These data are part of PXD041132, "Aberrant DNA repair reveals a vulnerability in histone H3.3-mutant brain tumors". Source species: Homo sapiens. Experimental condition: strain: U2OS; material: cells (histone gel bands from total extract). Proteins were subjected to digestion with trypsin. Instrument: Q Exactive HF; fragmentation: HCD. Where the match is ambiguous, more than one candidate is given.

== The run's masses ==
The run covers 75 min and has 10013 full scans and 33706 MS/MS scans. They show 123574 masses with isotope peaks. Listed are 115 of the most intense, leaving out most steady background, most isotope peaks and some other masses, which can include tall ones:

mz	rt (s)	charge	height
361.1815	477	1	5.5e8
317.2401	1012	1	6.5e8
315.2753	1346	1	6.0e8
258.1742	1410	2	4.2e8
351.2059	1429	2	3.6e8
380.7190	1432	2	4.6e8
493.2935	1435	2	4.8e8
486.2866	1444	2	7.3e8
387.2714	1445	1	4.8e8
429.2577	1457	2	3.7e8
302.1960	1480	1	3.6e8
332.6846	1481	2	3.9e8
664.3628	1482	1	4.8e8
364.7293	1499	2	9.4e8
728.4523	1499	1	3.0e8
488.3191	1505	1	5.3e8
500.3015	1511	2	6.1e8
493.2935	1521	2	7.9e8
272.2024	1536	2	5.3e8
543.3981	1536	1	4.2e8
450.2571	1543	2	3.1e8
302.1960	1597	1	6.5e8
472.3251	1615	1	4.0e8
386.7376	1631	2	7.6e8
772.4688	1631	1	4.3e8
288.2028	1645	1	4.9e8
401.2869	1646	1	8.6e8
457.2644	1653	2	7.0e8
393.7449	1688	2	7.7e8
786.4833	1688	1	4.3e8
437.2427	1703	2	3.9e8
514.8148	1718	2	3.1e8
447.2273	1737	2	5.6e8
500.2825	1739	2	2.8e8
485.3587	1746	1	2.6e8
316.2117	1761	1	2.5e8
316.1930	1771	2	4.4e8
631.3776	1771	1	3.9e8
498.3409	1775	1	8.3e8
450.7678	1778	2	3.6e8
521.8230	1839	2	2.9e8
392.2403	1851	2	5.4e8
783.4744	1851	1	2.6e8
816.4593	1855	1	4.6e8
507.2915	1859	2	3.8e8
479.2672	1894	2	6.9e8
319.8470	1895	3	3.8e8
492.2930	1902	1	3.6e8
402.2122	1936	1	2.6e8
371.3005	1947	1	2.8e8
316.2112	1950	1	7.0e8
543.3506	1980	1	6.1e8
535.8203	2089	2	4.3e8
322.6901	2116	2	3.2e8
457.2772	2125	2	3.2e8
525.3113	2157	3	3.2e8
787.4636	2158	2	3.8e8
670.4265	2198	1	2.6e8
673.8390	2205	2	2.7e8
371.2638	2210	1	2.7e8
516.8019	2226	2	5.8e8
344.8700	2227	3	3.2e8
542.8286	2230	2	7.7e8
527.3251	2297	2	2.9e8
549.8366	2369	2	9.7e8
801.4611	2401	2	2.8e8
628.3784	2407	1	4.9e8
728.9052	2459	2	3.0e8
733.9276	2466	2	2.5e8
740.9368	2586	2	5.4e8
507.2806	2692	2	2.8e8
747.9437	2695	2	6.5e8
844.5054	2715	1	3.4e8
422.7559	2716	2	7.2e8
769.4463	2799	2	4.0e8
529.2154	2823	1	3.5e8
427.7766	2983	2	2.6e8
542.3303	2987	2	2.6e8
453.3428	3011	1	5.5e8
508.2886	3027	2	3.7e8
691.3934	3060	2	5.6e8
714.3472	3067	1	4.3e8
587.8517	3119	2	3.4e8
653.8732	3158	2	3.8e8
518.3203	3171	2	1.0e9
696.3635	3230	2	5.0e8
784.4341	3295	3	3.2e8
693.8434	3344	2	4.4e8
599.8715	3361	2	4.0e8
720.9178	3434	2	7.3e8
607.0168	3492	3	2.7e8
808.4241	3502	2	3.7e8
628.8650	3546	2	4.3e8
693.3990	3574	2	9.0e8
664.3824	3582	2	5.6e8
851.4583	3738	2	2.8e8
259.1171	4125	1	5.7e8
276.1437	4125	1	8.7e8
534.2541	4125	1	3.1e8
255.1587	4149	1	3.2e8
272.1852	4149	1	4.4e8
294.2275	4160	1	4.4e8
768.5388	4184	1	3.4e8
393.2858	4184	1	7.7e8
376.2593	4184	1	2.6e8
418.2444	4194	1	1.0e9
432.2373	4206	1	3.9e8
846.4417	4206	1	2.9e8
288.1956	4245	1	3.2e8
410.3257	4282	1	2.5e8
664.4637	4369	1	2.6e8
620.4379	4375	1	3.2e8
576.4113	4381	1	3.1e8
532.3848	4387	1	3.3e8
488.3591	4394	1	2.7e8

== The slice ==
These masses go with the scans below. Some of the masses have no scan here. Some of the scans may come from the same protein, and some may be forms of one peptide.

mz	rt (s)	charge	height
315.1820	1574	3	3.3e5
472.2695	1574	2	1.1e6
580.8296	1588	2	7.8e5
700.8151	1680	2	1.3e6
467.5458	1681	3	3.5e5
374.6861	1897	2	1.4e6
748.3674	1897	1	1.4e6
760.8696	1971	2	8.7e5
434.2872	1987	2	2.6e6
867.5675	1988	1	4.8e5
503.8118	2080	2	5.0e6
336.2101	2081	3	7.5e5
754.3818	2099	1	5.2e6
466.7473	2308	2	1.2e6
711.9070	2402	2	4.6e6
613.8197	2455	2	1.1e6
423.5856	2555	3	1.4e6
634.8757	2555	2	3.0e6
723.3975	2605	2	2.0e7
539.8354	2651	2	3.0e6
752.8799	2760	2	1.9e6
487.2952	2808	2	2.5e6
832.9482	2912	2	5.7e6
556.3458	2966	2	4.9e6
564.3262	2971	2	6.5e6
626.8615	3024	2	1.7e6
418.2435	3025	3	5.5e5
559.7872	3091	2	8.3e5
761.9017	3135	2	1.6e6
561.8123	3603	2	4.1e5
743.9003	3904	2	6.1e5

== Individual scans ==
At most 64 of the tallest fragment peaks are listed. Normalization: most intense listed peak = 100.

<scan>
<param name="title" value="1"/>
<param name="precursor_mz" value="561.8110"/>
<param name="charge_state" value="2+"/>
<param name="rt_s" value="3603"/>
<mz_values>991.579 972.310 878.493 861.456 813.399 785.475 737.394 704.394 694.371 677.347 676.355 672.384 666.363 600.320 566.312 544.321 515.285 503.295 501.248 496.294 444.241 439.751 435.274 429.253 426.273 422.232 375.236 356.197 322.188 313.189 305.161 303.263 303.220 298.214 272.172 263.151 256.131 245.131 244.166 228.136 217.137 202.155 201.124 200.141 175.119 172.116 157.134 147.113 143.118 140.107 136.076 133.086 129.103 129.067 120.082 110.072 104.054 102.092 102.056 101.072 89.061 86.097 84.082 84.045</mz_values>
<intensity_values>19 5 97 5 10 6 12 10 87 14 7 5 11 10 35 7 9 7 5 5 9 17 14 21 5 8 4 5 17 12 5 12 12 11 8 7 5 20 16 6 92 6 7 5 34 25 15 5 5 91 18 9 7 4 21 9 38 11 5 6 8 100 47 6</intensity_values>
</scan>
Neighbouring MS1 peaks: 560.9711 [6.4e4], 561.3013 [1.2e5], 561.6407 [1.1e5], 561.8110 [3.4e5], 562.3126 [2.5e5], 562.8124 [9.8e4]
What each peak is:
175.12: y1 +R
322.19: y2 +F
435.27: y3 +L
566.31: y4 +M
694.37: y5 +Q
878.49: y6 +K[Propionyl]
439.75: y6++
991.58: y7 +L
496.29: y7++
245.13: b2 +ML
429.25: b3 +K[Propionyl]
305.16: y2-NH3
677.35: y5-NH3
217.14: a2
298.21: LK[Propionyl] internal
313.19: K[Propionyl]Q internal
426.27: LK[Propionyl]Q internal
84.05: imm(Q-NH3)
86.10: imm(L/I)
101.07: imm(Q)
104.05: imm(M)
120.08: imm(F)
Leading candidate: MLK[Propionyl]QMLFR
Chance of being right: 0.90

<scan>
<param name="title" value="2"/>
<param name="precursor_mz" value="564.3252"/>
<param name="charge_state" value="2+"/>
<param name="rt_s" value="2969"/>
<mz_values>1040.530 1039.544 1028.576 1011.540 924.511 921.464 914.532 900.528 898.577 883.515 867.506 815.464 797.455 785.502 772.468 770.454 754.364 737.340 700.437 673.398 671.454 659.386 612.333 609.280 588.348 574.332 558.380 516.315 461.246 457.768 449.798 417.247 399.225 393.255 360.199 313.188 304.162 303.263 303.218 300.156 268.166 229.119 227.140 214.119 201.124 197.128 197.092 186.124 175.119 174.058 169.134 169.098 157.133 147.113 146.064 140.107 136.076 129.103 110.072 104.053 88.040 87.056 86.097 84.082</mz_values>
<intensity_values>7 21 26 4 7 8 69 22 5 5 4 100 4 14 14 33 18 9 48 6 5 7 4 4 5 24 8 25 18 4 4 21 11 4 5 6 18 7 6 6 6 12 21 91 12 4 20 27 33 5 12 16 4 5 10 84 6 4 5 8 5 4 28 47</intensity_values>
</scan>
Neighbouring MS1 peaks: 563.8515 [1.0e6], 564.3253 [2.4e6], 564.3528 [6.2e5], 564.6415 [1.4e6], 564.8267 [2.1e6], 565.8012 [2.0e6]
What each peak is:
175.12: y1 +R
304.16: y2 +E
417.25: y3 +L
516.32: y4 +V
700.44: y5 +K[Propionyl]
815.46: y6 +D
914.53: y7 +V
457.77: y7++
1028.58: y8 +N
214.12: b2 +VN
313.19: b3 +V
612.33: b5 +DK[Propionyl]
797.46: y6-H2O
1011.54: y8-NH3
197.09: b2-NH3
186.12: a2
300.16: DK[Propionyl] internal
399.23: VDK[Propionyl] internal
86.10: imm(L/I)
87.06: imm(N)
88.04: imm(D)
Leading candidate: VNVDK[Propionyl]VLER
Chance of being right: 0.90

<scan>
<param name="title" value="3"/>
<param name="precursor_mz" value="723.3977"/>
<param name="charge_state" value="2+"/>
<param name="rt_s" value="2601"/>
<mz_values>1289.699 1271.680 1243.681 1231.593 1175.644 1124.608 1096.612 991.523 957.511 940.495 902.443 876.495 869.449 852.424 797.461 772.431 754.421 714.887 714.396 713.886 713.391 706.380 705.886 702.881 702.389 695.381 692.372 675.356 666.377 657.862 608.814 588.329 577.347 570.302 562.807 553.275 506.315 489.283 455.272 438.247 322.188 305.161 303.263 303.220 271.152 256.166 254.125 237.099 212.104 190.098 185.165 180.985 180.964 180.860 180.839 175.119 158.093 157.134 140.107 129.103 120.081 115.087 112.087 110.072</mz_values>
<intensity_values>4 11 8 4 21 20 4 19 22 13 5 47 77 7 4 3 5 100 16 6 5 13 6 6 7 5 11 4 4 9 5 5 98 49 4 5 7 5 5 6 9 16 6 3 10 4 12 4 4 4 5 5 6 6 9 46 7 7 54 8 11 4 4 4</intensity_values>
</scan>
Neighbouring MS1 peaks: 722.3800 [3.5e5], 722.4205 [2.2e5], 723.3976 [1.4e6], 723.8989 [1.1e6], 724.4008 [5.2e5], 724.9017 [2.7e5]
What each peak is:
175.12: y1 +R
577.35: y4 +FAK[Propionyl]
692.37: y5 +D
876.50: y7 +LA
1175.64: y10 +AVE
588.33: y10++
1289.70: y11 +N
271.15: b2 +RN
570.30: b5 +AVE
754.42: b7 +LA
869.45: b8 +D
1271.68: b11 +FAK[Propionyl]
158.09: y1-NH3
254.13: b2-NH3
553.28: b5-NH3
852.42: b8-NH3
1243.68: a11
714.40: p-H2O++
714.89: p-NH3++
256.17: AK[Propionyl] internal
112.09: imm(R-NH3)
120.08: imm(F)
Leading candidate: RNAVELADFAK[Propionyl]R
Chance of being right: 0.35

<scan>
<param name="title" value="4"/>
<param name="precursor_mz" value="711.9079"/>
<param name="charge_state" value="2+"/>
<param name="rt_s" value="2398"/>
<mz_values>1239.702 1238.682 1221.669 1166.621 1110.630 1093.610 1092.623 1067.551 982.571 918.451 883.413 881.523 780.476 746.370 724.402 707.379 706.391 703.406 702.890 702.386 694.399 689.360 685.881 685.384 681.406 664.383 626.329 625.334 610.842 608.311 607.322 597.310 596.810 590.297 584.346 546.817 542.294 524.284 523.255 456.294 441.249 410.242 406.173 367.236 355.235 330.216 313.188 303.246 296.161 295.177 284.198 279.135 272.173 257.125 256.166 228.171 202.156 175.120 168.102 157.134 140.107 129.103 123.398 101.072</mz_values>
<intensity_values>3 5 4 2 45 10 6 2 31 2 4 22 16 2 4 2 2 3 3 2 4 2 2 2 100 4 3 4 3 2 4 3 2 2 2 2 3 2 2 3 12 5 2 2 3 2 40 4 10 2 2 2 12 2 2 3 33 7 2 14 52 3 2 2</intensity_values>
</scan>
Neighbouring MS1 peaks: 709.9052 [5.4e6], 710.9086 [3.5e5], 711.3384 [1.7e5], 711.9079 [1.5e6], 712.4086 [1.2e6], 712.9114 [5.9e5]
What each peak is:
175.12: y1 +R
272.17: y2 +P
456.29: y3 +K[Propionyl]
681.41: y5 +PQ
780.48: y6 +V
881.52: y7 +T
982.57: y8 +T
1110.63: y9 +Q
1238.68: y10 +Q
313.19: b2 +K[Propionyl]Q
441.25: b3 +Q
542.29: b4 +T
664.38: y5-NH3
1092.62: y9-H2O
1093.61: y9-NH3
546.82: y9-H2O++
1221.67: y10-NH3
610.84: y10-H2O++
295.18: b2-H2O
296.16: b2-NH3
524.28: b4-H2O
625.33: b5-H2O
724.40: b6-H2O
157.13: a1
257.13: QQ internal
410.24: PQK[Propionyl] internal
101.07: imm(Q)
Leading candidate: K[Propionyl]QQTTVPQK[Propionyl]PR
Chance of being right: 0.90

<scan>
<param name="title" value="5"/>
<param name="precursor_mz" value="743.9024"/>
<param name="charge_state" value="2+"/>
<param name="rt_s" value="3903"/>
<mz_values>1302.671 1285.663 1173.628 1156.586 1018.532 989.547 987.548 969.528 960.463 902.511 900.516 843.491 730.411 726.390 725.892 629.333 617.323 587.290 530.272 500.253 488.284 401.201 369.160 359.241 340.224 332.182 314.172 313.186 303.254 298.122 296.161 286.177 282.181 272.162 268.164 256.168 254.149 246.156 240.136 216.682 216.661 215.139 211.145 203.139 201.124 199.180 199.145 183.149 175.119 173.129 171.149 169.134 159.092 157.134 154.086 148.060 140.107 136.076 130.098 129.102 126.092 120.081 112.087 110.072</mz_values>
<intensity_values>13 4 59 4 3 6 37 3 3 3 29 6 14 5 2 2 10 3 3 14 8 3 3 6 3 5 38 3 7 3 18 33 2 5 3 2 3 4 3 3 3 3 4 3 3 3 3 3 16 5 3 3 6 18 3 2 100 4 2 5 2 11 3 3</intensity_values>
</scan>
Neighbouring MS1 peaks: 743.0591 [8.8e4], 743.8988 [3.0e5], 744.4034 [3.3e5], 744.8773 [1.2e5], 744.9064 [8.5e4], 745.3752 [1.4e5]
What each peak is:
175.12: y1 +R
246.16: y2 +A
359.24: y3 +L
488.28: y4 +E
617.32: y5 +E
730.41: y6 +L
843.49: y7 +L
900.52: y8 +G
987.55: y9 +S
1173.63: y10 +W
1302.67: y11 +E
314.17: b2 +K[Propionyl]E
500.25: b3 +W
296.16: b2-H2O
157.13: a1
286.18: a2
112.09: imm(R-NH3)
159.09: imm(W)
Leading candidate: K[Propionyl]EWSGLLEELAR
Chance of being right: 0.90

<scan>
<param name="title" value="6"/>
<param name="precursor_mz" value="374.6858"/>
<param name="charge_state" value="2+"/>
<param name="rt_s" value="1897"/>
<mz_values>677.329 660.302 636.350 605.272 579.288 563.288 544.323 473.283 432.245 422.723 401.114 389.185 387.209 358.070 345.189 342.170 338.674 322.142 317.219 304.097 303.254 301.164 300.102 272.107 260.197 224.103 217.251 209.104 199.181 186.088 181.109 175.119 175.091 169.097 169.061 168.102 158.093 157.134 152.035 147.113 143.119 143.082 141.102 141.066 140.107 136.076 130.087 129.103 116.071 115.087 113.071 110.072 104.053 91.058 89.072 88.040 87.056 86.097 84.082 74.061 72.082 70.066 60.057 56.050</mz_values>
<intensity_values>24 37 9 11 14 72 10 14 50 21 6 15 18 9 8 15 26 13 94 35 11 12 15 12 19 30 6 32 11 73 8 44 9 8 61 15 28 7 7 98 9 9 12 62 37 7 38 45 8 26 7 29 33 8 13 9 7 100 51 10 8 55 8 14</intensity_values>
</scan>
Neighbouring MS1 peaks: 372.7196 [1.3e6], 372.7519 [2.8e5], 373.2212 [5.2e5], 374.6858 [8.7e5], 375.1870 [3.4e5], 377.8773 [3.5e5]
What each peak is:
147.11: y1 +K
260.20: y2 +L
317.22: y3 +G
432.25: y4 +D
563.29: y5 +M
677.33: y6 +N
186.09: b2 +AN
129.10: y1-H2O
130.09: y1-NH3
660.30: y6-NH3
169.06: b2-NH3
300.10: b3-NH3
158.09: a2
304.10: MDG internal
84.08: imm(K-NH3)
86.10: imm(L/I)
87.06: imm(N)
88.04: imm(D)
104.05: imm(M)
Leading candidate: ANMDGLK
Chance of being right: 0.99

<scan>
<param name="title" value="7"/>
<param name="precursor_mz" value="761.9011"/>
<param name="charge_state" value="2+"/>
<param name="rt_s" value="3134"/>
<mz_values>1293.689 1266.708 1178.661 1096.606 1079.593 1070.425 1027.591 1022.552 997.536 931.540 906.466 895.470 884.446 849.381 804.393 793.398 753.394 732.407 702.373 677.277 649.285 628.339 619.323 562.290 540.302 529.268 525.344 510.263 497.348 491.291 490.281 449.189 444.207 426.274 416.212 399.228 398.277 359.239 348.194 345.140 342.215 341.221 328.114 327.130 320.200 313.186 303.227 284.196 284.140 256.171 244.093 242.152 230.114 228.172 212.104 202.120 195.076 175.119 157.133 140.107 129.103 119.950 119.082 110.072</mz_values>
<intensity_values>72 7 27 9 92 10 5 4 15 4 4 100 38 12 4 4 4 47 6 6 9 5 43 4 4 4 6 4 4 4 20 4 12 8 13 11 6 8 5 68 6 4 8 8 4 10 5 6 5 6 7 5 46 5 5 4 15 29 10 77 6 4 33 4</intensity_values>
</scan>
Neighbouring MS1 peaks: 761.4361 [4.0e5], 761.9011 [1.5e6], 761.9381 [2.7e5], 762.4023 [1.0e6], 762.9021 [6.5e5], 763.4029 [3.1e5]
What each peak is:
175.12: y1 +R
359.24: y2 +K[Propionyl]
490.28: y3 +M
619.32: y4 +E
732.41: y5 +I
895.47: y6 +Y
1079.59: y7 +K[Propionyl]
540.30: y7++
1178.66: y8 +V
1293.69: y9 +D
230.11: b2 +TQ
345.14: b3 +D
444.21: b4 +V
342.22: y2-NH3
702.37: y10-H2O++
212.10: b2-H2O
327.13: b3-H2O
328.11: b3-NH3
202.12: a2
416.21: a4
753.39: p-NH3++
244.09: QD internal
284.20: VK[Propionyl] internal
348.19: K[Propionyl]Y internal
562.29: DVK[Propionyl]Y internal
Leading candidate: TQDVK[Propionyl]YIEMK[Propionyl]R
Chance of being right: 0.90

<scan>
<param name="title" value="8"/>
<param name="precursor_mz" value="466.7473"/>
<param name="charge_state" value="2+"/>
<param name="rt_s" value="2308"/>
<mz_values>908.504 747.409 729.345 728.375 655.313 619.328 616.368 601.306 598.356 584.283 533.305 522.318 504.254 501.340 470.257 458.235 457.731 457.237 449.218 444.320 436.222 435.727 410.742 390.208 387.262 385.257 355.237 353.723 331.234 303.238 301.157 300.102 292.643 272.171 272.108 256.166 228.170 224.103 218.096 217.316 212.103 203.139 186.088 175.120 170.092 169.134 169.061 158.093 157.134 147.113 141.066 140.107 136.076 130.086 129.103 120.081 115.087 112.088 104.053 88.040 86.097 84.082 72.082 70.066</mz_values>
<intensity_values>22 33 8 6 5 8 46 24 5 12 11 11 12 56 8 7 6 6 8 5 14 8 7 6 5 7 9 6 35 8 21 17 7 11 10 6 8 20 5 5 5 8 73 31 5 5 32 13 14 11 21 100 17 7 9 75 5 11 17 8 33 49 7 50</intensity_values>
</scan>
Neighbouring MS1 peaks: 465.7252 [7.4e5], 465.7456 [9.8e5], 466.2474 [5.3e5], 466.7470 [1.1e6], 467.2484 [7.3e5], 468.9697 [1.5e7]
Against scan 6, this peptide measures about 184.12 Da heavier. The peaks in common include scan 6's b2 and y1. Shifted by that mass: that scan's y2 to 444.32 (y3 here), y3 to 501.34 (y4 here), y4 to 616.37 (y5 here), y5 to 747.41 (y6 here).
What each peak is:
147.11: y1 +K
331.23: y2 +K[Propionyl]
444.32: y3 +L
501.34: y4 +G
616.37: y5 +D
747.41: y6 +M
186.09: b2 +AN
129.10: y1-H2O
130.09: y1-NH3
598.36: y5-H2O
169.06: b2-NH3
300.10: b3-NH3
158.09: a2
458.24: p-NH3++
355.24: GLK[Propionyl] internal
84.08: imm(K-NH3)
86.10: imm(L/I)
88.04: imm(D)
104.05: imm(M)
Leading candidate: ANMDGLK[Propionyl]K
Chance of being right: 0.90

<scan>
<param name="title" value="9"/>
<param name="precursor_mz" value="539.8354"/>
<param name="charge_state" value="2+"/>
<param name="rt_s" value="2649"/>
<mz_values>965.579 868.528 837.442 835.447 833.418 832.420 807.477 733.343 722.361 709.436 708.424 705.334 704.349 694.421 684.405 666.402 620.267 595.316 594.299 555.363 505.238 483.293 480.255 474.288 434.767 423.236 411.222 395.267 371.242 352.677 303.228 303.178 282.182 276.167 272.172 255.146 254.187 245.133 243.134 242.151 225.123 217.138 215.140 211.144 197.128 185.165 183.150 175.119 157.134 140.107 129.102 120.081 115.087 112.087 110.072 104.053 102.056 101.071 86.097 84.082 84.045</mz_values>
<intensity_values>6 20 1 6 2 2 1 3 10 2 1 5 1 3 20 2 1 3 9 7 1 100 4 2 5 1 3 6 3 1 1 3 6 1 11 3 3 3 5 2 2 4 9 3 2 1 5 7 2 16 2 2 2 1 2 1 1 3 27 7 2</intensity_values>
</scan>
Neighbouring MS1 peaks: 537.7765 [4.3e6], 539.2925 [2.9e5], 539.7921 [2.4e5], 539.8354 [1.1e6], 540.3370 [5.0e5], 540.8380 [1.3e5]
What each peak is:
175.12: y1 +R
272.17: y2 +P
371.24: y3 +V
555.36: y4 +K[Propionyl]
684.41: y5 +E
868.53: y6 +K[Propionyl]
434.77: y6++
965.58: y7 +P
483.29: y7++
211.14: b2 +LP
395.27: b3 +K[Propionyl]
708.42: b5 +EK[Propionyl]
255.15: y2-NH3
474.29: y7-H2O++
183.15: a2
197.13: VP internal
254.19: PK[Propionyl]-CO internal
282.18: PK[Propionyl] internal
411.22: PK[Propionyl]E internal
84.05: imm(E-H2O)
86.10: imm(L/I)
102.06: imm(E)
112.09: imm(R-NH3)
Leading candidate: LPK[Propionyl]EK[Propionyl]VPR
Chance of being right: 0.90

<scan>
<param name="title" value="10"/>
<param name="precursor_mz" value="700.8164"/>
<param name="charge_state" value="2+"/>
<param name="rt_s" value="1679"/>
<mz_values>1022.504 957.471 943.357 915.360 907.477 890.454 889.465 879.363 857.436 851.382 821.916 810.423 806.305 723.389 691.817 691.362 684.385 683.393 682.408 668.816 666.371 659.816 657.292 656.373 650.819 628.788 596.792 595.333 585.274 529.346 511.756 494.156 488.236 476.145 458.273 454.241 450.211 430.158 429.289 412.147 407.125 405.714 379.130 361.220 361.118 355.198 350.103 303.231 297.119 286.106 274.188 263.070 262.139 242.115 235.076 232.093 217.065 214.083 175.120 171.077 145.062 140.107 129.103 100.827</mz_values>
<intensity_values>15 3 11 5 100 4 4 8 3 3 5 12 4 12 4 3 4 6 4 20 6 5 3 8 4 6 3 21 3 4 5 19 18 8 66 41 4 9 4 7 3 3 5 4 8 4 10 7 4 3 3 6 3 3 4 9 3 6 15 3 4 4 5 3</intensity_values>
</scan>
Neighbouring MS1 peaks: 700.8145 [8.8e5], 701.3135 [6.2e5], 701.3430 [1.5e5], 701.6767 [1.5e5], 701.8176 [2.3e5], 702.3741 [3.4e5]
What each peak is:
175.12: y1 +R
274.19: y2 +V
361.22: y3 +S
458.27: y4 +P
595.33: y5 +H
666.37: y6 +A
723.39: y7 +G
810.42: y8 +S
405.71: y8++
907.48: y9 +P
454.24: y9++
1022.50: y10 +D
511.76: y10++
585.27: y11++ +M[Oxidation]
628.79: y12++ +S
657.29: y13++ +G
145.06: b2 +SG
232.09: b3 +S
379.13: b4 +M[Oxidation]
494.16: b5 +D
806.31: b9
943.36: b10 +H
889.47: y9-H2O
890.45: y9-NH3
596.79: y12-CH4SO++
214.08: b3-H2O
361.12: b4-H2O
430.16: b5-CH4SO
476.15: b5-H2O
879.36: b10-CH4SO
915.36: a10
668.82: p-CH4SO++
691.82: p-H2O++
217.07: SM[Oxidation]-H2O internal
235.08: SM[Oxidation] internal
242.12: PSG internal
263.07: M[Oxidation]D internal
350.10: SM[Oxidation]D internal
407.13: GSM[Oxidation]D internal
450.21: PSGAH internal
Leading candidate: SGSM[Oxidation]DPSGAHPSVR
Chance of being right: 0.99

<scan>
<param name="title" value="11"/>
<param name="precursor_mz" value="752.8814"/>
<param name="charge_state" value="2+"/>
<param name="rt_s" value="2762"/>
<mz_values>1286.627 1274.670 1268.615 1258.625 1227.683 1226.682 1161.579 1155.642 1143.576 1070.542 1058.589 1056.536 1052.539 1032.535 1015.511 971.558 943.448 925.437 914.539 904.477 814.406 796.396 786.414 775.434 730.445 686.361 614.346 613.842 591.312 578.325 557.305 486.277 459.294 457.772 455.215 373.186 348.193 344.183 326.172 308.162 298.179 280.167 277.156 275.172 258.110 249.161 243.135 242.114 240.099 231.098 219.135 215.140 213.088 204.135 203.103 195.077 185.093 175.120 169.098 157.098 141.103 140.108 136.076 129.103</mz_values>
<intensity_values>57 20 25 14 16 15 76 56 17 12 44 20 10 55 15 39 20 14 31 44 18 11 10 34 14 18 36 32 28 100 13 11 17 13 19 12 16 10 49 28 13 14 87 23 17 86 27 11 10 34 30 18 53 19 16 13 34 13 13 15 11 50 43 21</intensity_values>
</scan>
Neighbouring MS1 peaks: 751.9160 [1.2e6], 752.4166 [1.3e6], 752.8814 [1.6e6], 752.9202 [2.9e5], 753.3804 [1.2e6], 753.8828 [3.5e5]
What each peak is:
219.14: y2 +IS
591.31: y5 +RSE
775.43: y6 +K[Propionyl]
904.48: y7 +E
1032.54: y8 +Q
1161.58: y9 +E
1274.67: y10 +I
231.10: b2 +ET
344.18: b3 +I
1070.54: b8
1286.63: b10 +SE
1015.51: y8-NH3
1143.58: y9-H2O
213.09: b2-H2O
326.17: b3-H2O
455.22: b4-H2O
1052.54: b8-H2O
1268.62: b10-H2O
203.10: a2
1258.63: a10
373.19: RSE internal
557.31: EK[Propionyl]RS internal
Leading candidate: ETIEQEK[Propionyl]RSEIS
Chance of being right: 0.90

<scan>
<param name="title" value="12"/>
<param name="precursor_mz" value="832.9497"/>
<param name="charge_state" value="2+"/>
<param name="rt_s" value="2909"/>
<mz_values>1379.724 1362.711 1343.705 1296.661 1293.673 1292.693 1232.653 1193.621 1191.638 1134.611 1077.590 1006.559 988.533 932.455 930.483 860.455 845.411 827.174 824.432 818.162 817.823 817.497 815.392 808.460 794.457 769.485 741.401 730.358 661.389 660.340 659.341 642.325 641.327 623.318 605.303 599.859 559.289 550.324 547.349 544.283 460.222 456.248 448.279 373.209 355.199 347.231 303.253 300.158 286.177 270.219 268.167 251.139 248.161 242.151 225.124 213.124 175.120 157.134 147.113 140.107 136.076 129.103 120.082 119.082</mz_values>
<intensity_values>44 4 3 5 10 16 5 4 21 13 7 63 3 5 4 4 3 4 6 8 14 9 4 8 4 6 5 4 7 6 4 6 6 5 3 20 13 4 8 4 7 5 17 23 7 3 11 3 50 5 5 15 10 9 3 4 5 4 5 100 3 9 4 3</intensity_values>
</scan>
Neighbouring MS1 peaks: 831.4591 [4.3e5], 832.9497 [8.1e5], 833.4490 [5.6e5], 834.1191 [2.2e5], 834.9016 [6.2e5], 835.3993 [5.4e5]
What each peak is:
147.11: y1 +K
248.16: y2 +T
347.23: y3 +V
448.28: y4 +T
547.35: y5 +V
661.39: y6 +N
808.46: y7 +F
1006.56: y9 +PT
1077.59: y10 +A
1134.61: y11 +G
1191.64: y12 +G
1292.69: y13 +T
1379.72: y14 +S
286.18: b2 +TK[Propionyl]
373.21: b3 +S
659.34: b7
129.10: y1-H2O
1362.71: y14-NH3
268.17: b2-H2O
355.20: b3-H2O
456.25: b4-H2O
641.33: b7-H2O
824.43: p-NH3++
460.22: PTFN internal
559.29: PTFNV internal
660.34: PTFNVT internal
120.08: imm(F)
Leading candidate: TK[Propionyl]STGGAPTFNVTVTK
Chance of being right: 0.90

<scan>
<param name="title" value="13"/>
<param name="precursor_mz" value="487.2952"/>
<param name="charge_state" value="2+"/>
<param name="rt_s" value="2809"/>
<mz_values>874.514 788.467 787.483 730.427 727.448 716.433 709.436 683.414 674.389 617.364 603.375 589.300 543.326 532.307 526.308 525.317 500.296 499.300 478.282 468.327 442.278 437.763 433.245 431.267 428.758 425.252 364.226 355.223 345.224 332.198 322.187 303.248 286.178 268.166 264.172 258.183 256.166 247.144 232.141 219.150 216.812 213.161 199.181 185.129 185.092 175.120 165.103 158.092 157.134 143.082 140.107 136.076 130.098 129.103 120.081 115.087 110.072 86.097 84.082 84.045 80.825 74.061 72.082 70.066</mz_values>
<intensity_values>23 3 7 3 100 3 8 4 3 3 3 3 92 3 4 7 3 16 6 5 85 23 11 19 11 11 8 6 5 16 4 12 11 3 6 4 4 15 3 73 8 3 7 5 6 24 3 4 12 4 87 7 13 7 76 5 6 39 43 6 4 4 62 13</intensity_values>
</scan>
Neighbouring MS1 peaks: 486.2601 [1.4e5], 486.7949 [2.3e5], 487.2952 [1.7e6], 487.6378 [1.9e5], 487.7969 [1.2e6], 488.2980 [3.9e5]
What each peak is:
175.12: y1 +R
345.22: y3 +GL
442.28: y4 +P
543.33: y5 +T
727.45: y6 +K[Propionyl]
364.23: y6++
874.51: y7 +F
437.76: y7++
247.14: b2 +VF
431.27: b3 +K[Propionyl]
532.31: b4 +T
158.09: y1-NH3
425.25: y4-NH3
525.32: y5-H2O
526.31: y5-NH3
709.44: y6-H2O
355.22: y6-H2O++
428.76: y7-H2O++
219.15: a2
258.18: K[Propionyl]T-CO internal
268.17: PGL internal
286.18: K[Propionyl]T internal
332.20: FK[Propionyl] internal
433.25: FK[Propionyl]T internal
70.07: imm(P)
72.08: imm(V)
74.06: imm(T)
86.10: imm(L/I)
120.08: imm(F)
Leading candidate: VFK[Propionyl]TPGLR
Chance of being right: 0.90

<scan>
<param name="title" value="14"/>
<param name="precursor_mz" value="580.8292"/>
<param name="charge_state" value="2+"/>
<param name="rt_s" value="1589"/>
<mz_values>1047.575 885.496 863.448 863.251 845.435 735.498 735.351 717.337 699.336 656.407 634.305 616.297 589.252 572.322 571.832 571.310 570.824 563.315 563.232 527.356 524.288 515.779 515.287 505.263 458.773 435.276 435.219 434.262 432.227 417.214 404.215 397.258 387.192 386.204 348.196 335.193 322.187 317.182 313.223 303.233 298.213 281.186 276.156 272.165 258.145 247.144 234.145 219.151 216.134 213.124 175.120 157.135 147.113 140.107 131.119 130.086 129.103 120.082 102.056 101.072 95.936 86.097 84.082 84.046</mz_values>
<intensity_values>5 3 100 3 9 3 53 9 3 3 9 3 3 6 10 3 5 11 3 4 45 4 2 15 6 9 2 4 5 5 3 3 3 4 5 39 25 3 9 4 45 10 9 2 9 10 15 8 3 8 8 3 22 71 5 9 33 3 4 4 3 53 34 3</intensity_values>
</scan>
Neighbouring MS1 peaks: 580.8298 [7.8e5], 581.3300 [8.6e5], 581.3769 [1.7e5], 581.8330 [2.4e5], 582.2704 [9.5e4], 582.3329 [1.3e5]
What each peak is:
147.11: y1 +K
276.16: y2 +E
404.22: y3 +Q
505.26: y4 +T
634.31: y5 +E
735.35: y6 +T
863.45: y7 +K
432.23: y7++
1047.58: y8 +K[Propionyl]
524.29: y8++
298.21: b2 +LK[Propionyl]
527.36: b4 +KT
129.10: y1-H2O
130.09: y1-NH3
258.15: y2-H2O
386.20: y3-H2O
387.19: y3-NH3
616.30: y5-H2O
717.34: y6-H2O
845.44: y7-H2O
515.29: y8-H2O++
515.78: y8-NH3++
281.19: b2-NH3
572.32: p-NH3++
313.22: K[Propionyl]K internal
84.05: imm(E-H2O)
84.08: imm(K-NH3)
86.10: imm(L/I)
101.07: imm(Q)
102.06: imm(E)
Leading candidate: LK[Propionyl]KTETQEK
Chance of being right: 0.90

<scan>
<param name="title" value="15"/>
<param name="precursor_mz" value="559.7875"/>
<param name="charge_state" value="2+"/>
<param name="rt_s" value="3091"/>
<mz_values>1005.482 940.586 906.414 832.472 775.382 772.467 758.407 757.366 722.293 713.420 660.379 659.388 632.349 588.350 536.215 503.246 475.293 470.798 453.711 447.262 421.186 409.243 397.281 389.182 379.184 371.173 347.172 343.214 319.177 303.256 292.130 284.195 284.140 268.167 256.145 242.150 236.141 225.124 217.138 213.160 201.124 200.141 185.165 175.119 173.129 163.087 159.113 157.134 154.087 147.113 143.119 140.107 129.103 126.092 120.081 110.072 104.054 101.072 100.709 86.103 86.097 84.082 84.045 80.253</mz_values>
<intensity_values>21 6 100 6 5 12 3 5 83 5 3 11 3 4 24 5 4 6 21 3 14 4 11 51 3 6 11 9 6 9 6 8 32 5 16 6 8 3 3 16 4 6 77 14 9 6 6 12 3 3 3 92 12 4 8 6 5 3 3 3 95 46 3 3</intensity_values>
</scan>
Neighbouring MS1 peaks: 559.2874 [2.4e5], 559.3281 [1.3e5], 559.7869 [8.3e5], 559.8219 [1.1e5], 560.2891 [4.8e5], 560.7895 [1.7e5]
What each peak is:
421.19: y3 +RDM
536.22: y4 +D
722.29: y5 +W
906.41: y6 +K[Propionyl]
453.71: y6++
1005.48: y7 +V
503.25: y7++
213.16: b2 +IV
397.28: b3 +K[Propionyl]
185.17: a2
284.20: VK[Propionyl] internal
86.10: imm(L/I)
104.05: imm(M)
Leading candidate: IVK[Propionyl]WDRDM
Chance of being right: 0.90

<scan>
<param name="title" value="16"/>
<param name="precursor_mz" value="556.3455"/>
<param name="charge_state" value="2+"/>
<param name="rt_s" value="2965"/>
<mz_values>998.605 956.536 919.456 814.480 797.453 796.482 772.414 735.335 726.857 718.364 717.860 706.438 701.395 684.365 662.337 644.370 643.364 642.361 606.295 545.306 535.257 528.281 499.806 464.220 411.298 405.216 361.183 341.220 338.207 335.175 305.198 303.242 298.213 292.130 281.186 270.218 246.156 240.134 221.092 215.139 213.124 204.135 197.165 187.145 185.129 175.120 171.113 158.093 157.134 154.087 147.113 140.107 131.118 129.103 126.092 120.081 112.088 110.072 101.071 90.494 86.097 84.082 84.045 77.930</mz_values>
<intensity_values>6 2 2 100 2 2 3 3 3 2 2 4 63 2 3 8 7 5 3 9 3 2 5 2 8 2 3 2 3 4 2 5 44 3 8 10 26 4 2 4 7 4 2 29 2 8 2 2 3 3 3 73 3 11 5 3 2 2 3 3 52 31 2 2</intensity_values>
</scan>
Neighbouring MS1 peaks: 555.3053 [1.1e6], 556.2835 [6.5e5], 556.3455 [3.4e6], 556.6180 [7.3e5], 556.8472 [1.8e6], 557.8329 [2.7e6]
What each peak is:
175.12: y1 +R
246.16: y2 +A
361.18: y3 +D
545.31: y4 +K[Propionyl]
644.37: y5 +V
701.40: y6 +G
814.48: y7 +L
998.61: y8 +K[Propionyl]
499.81: y8++
298.21: b2 +LK[Propionyl]
411.30: b3 +L
158.09: y1-NH3
528.28: y4-NH3
684.37: y6-NH3
797.45: y7-NH3
281.19: b2-NH3
270.22: a2
171.11: LG internal
341.22: GVK[Propionyl] internal
86.10: imm(L/I)
112.09: imm(R-NH3)
Leading candidate: LK[Propionyl]LGVK[Propionyl]DAR
Chance of being right: 0.90

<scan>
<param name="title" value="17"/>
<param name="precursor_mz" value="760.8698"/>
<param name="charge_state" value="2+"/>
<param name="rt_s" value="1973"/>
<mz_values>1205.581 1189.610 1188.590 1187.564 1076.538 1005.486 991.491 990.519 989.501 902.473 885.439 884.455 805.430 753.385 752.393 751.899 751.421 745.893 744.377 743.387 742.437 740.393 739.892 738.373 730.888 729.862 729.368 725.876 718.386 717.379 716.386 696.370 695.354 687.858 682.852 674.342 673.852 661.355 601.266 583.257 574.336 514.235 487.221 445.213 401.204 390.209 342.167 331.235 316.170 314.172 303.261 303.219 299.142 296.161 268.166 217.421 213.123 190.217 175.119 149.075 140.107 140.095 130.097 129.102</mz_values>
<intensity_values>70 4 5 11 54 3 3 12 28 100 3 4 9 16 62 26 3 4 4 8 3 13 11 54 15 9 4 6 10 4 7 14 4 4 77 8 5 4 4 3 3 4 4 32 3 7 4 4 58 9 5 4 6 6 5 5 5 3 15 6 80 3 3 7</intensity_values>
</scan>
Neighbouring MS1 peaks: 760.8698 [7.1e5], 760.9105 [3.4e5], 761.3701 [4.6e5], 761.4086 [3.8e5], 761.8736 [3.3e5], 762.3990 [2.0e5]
What each peak is:
175.12: y1 +R
390.21: y3 +SQ
574.34: y4 +K[Propionyl]
718.39: y6 +GS
902.47: y8 +PS
989.50: y9 +S
1076.54: y10 +S
1205.58: y11 +E
695.35: y12++ +K[Propionyl]
316.17: b2 +MK[Propionyl]
445.21: b3 +E
884.46: y8-H2O
885.44: y8-NH3
1187.56: y11-H2O
299.14: b2-NH3
514.24: b4-H2O
601.27: b5-H2O
296.16: K[Propionyl]E-H2O internal
314.17: K[Propionyl]E internal
401.20: K[Propionyl]ES internal
Leading candidate: MK[Propionyl]ESSPSGSK[Propionyl]SQR
Chance of being right: 0.90

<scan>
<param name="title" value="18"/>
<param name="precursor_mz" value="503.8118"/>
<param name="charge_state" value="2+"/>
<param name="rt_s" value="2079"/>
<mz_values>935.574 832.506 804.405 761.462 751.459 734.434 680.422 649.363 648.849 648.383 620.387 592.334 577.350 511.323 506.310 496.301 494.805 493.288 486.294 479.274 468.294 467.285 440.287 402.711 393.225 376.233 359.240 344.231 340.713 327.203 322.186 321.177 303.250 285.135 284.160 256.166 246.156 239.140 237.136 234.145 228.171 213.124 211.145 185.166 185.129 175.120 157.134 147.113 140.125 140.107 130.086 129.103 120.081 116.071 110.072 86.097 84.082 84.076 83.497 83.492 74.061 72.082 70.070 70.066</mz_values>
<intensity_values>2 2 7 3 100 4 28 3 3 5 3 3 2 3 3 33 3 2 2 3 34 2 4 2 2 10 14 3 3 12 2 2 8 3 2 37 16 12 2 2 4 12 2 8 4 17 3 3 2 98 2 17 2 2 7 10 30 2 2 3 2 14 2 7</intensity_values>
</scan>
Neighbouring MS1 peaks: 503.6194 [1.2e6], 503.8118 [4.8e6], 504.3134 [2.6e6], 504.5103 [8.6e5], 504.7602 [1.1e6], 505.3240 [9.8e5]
What each peak is:
175.12: y1 +R
246.16: y2 +A
359.24: y3 +L
496.30: y4 +H
680.42: y5 +K[Propionyl]
340.71: y5++
751.46: y6 +A
376.23: y6++
935.57: y7 +K[Propionyl]
468.29: y7++
256.17: b2 +AK[Propionyl]
327.20: b3 +A
511.32: b4 +K[Propionyl]
648.38: b5 +H
761.46: b6 +L
832.51: b7 +A
479.27: y4-NH3
734.43: y6-NH3
239.14: b2-NH3
228.17: a2
620.39: a5
494.81: p-H2O++
157.13: LA-CO internal
185.13: LA internal
322.19: K[Propionyl]H internal
393.23: AK[Propionyl]H internal
440.29: K[Propionyl]AK[Propionyl] internal
506.31: AK[Propionyl]HL internal
577.35: K[Propionyl]AK[Propionyl]H internal
86.10: imm(L/I)
110.07: imm(H)
Leading candidate: AK[Propionyl]AK[Propionyl]HLAR
Chance of being right: 0.90

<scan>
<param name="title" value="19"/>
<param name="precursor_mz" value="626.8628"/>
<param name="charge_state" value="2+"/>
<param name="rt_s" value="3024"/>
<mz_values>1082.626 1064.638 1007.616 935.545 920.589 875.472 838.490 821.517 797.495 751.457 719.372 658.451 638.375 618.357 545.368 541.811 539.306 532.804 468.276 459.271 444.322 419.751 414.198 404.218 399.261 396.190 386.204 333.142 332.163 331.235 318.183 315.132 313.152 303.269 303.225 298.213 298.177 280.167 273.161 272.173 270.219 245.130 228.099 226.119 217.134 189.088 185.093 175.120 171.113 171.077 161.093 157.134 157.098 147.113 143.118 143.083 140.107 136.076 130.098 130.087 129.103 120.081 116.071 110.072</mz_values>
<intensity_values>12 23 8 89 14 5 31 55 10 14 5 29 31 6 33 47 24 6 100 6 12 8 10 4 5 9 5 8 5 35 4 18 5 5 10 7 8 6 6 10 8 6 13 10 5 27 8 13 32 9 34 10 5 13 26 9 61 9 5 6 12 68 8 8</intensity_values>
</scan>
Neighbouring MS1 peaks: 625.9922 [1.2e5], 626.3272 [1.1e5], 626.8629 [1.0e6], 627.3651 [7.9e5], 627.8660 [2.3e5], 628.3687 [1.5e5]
What each peak is:
147.11: y1 +K
331.24: y2 +K[Propionyl]
444.32: y3 +L
545.37: y4 +T
658.45: y5 +I
821.52: y6 +Y
920.59: y7 +V
1007.62: y8 +S
1064.64: y9 +G
189.09: b2 +TS
333.14: b4 +GS
129.10: y1-H2O
130.09: y1-NH3
171.08: b2-H2O
228.10: b3-H2O
315.13: b4-H2O
414.20: b5-H2O
161.09: a2
399.26: TLK[Propionyl] internal
136.08: imm(Y)
Leading candidate: TSGSVYITLK[Propionyl]K
Chance of being right: 0.90

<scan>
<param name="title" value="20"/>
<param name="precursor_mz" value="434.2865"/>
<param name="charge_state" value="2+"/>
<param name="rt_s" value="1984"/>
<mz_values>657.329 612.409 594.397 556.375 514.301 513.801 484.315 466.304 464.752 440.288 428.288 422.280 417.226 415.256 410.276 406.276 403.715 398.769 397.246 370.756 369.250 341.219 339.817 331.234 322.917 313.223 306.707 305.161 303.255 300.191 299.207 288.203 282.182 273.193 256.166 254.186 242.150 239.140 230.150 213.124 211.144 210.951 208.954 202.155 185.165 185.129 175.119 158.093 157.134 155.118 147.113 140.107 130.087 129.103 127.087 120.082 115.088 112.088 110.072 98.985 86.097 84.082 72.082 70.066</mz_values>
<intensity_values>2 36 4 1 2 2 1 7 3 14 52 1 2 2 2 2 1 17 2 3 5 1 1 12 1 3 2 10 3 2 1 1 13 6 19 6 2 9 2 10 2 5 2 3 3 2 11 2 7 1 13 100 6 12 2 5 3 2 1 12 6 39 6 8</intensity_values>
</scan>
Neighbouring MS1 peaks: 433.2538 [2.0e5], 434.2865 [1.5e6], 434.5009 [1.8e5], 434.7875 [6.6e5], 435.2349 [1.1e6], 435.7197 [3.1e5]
What each peak is:
147.11: y1 +K
331.23: y2 +K[Propionyl]
428.29: y3 +P
230.15: b2 +TK
440.29: b4 +PI
129.10: y1-H2O
130.09: y1-NH3
313.22: y2-H2O
410.28: y3-H2O
213.12: b2-NH3
422.28: b4-H2O
202.16: a2
299.21: a3
70.07: imm(P)
84.08: imm(K-NH3)
86.10: imm(L/I)
Leading candidate: TKPIPK[Propionyl]K
Chance of being right: 0.90

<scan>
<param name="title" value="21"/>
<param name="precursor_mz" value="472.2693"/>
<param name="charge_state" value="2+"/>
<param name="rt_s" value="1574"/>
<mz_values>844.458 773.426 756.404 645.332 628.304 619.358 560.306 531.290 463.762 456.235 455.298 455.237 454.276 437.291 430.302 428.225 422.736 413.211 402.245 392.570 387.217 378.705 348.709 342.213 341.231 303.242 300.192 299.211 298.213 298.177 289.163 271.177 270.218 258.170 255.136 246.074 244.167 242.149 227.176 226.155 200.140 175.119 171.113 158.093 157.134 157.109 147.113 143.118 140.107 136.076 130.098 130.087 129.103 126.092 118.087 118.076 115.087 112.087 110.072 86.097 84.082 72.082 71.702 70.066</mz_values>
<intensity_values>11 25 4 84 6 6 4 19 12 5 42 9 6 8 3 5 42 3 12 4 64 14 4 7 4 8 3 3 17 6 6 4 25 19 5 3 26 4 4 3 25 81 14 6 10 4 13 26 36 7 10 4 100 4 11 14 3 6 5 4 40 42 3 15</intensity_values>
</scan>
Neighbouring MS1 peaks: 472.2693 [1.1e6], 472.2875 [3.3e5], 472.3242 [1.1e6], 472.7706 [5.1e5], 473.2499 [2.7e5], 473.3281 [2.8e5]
What each peak is:
175.12: y1 +R
289.16: y2 +N
402.25: y3 +L
531.29: y4 +E
645.33: y5 +N
773.43: y6 +K
387.22: y6++
844.46: y7 +A
422.74: y7++
171.11: b2 +VA
299.21: b3 +K
157.11: y1-H2O
158.09: y1-NH3
628.30: y5-NH3
756.40: y6-NH3
378.71: y6-NH3++
143.12: a2
463.76: p-NH3++
200.14: AK internal
72.08: imm(V)
84.08: imm(K-NH3)
86.10: imm(L/I)
112.09: imm(R-NH3)
Leading candidate: VAKNELNR
Chance of being right: 0.99

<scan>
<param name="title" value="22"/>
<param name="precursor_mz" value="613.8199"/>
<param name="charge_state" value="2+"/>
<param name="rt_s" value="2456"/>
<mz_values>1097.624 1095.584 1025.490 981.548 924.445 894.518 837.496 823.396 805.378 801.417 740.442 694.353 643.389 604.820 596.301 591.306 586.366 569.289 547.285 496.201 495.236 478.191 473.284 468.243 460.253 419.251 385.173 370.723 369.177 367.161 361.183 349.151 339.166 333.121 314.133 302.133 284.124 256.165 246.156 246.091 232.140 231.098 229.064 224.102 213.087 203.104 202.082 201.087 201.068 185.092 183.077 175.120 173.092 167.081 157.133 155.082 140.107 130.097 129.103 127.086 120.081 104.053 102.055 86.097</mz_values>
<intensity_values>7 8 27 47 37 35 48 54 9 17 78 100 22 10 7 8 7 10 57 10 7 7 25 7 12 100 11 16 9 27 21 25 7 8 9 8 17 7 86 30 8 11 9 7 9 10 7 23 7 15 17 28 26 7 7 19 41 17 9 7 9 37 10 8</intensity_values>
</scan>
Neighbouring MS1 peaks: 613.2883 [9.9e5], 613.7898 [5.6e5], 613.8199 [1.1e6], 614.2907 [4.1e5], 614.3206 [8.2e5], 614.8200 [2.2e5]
What each peak is:
175.12: y1 +R
473.28: y4 +GGK[Propionyl]
586.37: y5 +L
643.39: y6 +G
740.44: y7 +P
370.72: y7++
837.50: y8 +P
419.25: y8++
894.52: y9 +G
981.55: y10 +S
1095.58: y11 +N
246.09: b2 +MN
333.12: b3 +S
229.06: b2-NH3
604.82: p-H2O++
339.17: SGPP internal
86.10: imm(L/I)
104.05: imm(M)
Leading candidate: MNSGPPGLGGK[Propionyl]R
Chance of being right: 0.90

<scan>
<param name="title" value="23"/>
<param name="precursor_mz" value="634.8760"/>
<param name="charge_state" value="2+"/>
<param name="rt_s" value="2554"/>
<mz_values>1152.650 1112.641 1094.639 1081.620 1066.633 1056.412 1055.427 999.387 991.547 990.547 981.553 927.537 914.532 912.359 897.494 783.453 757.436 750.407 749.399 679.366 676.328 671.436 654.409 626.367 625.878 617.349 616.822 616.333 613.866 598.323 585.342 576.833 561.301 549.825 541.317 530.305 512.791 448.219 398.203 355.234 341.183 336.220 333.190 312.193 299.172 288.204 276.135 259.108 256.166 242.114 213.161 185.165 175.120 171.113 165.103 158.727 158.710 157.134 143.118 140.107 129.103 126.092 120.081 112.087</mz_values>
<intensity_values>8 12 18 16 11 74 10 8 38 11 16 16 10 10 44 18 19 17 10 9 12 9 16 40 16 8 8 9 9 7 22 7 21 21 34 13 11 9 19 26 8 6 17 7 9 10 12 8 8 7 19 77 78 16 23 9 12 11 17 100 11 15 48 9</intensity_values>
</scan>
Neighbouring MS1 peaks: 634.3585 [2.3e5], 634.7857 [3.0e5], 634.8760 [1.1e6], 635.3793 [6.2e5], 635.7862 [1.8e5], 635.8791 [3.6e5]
Compared with scan 21, the neutral mass is about 325.21 Da heavier. The peaks in common include scan 21's b2 and y1. Moved by the same mass, divided by the ion's charge: scan 21's y6++ to 549.83 (y8++ here), y7++ to 585.34 (y9++ here).
What each peak is:
175.12: y1 +R
288.20: y2 +L
671.44: y5 +LNR
336.22: y5++
549.83: y8++ +K[Propionyl]NE
585.34: y9++ +A
171.11: b2 +VA
355.23: b3 +K[Propionyl]
598.32: b5 +NE
981.55: b8 +LNR
1094.64: b9 +L
541.32: y4-NH3
654.41: y5-NH3
783.45: y6-NH3
897.49: y7-NH3
1081.62: y8-NH3
1152.65: y9-NH3
576.83: y9-NH3++
143.12: a2
1066.63: a9
625.88: p-H2O++
626.37: p-NH3++
112.09: imm(R-NH3)
Leading candidate: VAK[Propionyl]NELNRLR
Chance of being right: 0.90

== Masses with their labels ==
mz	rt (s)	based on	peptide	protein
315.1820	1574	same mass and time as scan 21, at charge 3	VAKNELNR	RRS1
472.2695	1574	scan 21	VAKNELNR	RRS1
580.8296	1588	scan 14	LK[Propionyl]KTETQEK	TMSB10 (or a close relative)
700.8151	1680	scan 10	SGSM[Oxidation]DPSGAHPSVR	KHDRBS1
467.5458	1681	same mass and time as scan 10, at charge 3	SGSM[Oxidation]DPSGAHPSVR	KHDRBS1
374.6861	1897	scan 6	ANMDGLK	SRP14
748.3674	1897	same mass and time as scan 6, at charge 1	ANMDGLK	SRP14
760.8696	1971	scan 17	MK[Propionyl]ESSPSGSK[Propionyl]SQR	CHCHD3
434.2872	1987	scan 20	TKPIPK[Propionyl]K	SRP14
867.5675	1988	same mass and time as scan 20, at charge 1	TKPIPK[Propionyl]K	SRP14
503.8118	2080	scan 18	AK[Propionyl]AK[Propionyl]HLAR	CHCHD3
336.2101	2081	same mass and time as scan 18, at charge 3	AK[Propionyl]AK[Propionyl]HLAR	CHCHD3
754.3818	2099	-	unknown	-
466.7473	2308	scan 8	ANMDGLK[Propionyl]K	SRP14
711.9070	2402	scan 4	K[Propionyl]QQTTVPQK[Propionyl]PR	POLDIP3
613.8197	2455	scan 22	MNSGPPGLGGK[Propionyl]R	RRS1
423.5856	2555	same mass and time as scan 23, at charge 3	VAK[Propionyl]NELNRLR	RRS1
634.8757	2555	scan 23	VAK[Propionyl]NELNRLR	RRS1
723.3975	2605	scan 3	RNAVELADFAK[Propionyl]R (only a guess)	-
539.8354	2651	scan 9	LPK[Propionyl]EK[Propionyl]VPR	RRS1
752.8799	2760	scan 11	ETIEQEK[Propionyl]RSEIS	TMSB10
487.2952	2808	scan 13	VFK[Propionyl]TPGLR	CDCA8
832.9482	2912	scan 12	TK[Propionyl]STGGAPTFNVTVTK	PFN1
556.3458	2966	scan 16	LK[Propionyl]LGVK[Propionyl]DAR	POLDIP3
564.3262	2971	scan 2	VNVDK[Propionyl]VLER	VAMP3 (or a close relative)
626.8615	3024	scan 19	TSGSVYITLK[Propionyl]K	SRP14
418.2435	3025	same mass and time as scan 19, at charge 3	TSGSVYITLK[Propionyl]K	SRP14
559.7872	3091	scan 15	IVK[Propionyl]WDRDM	B2M
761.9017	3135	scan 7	TQDVK[Propionyl]YIEMK[Propionyl]R	UTP11
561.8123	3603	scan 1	MLK[Propionyl]QMLFR	PSMB7
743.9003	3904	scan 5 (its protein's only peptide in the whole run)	K[Propionyl]EWSGLLEELAR	PFKP (rests on one peptide)

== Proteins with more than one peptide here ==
- Scans 4 and 16: 2 peptides of Polymerase delta-interacting protein 3 (POLDIP3, Q9BY77). These scans cover residues 67-75 and 102-112 of its 421 residues.
- Scans 6, 8, 19 and 20: 4 peptides of Signal recognition particle 14 kDa protein (SRP14, P37108). These scans cover residues 22-32, 37-43 and 89-96 of its 136 residues.
- Scans 9, 21, 22 and 23: 4 peptides of Ribosome biogenesis regulatory protein homolog (RRS1, Q15050). These scans cover residues 182-191, 239-246 and 342-353 of its 365 residues.
- Scans 11 and 14: 2 peptides of Thymosin beta-10 (TMSB10, P63313). These scans cover residues 18-26 and 33-44 of its 44 residues. 1 of the peptides could also come from a close relative.
- Scans 17 and 18: 2 peptides of MICOS complex subunit MIC19 (CHCHD3, Q9NX63). These scans cover residues 36-48 and 118-125 of its 227 residues.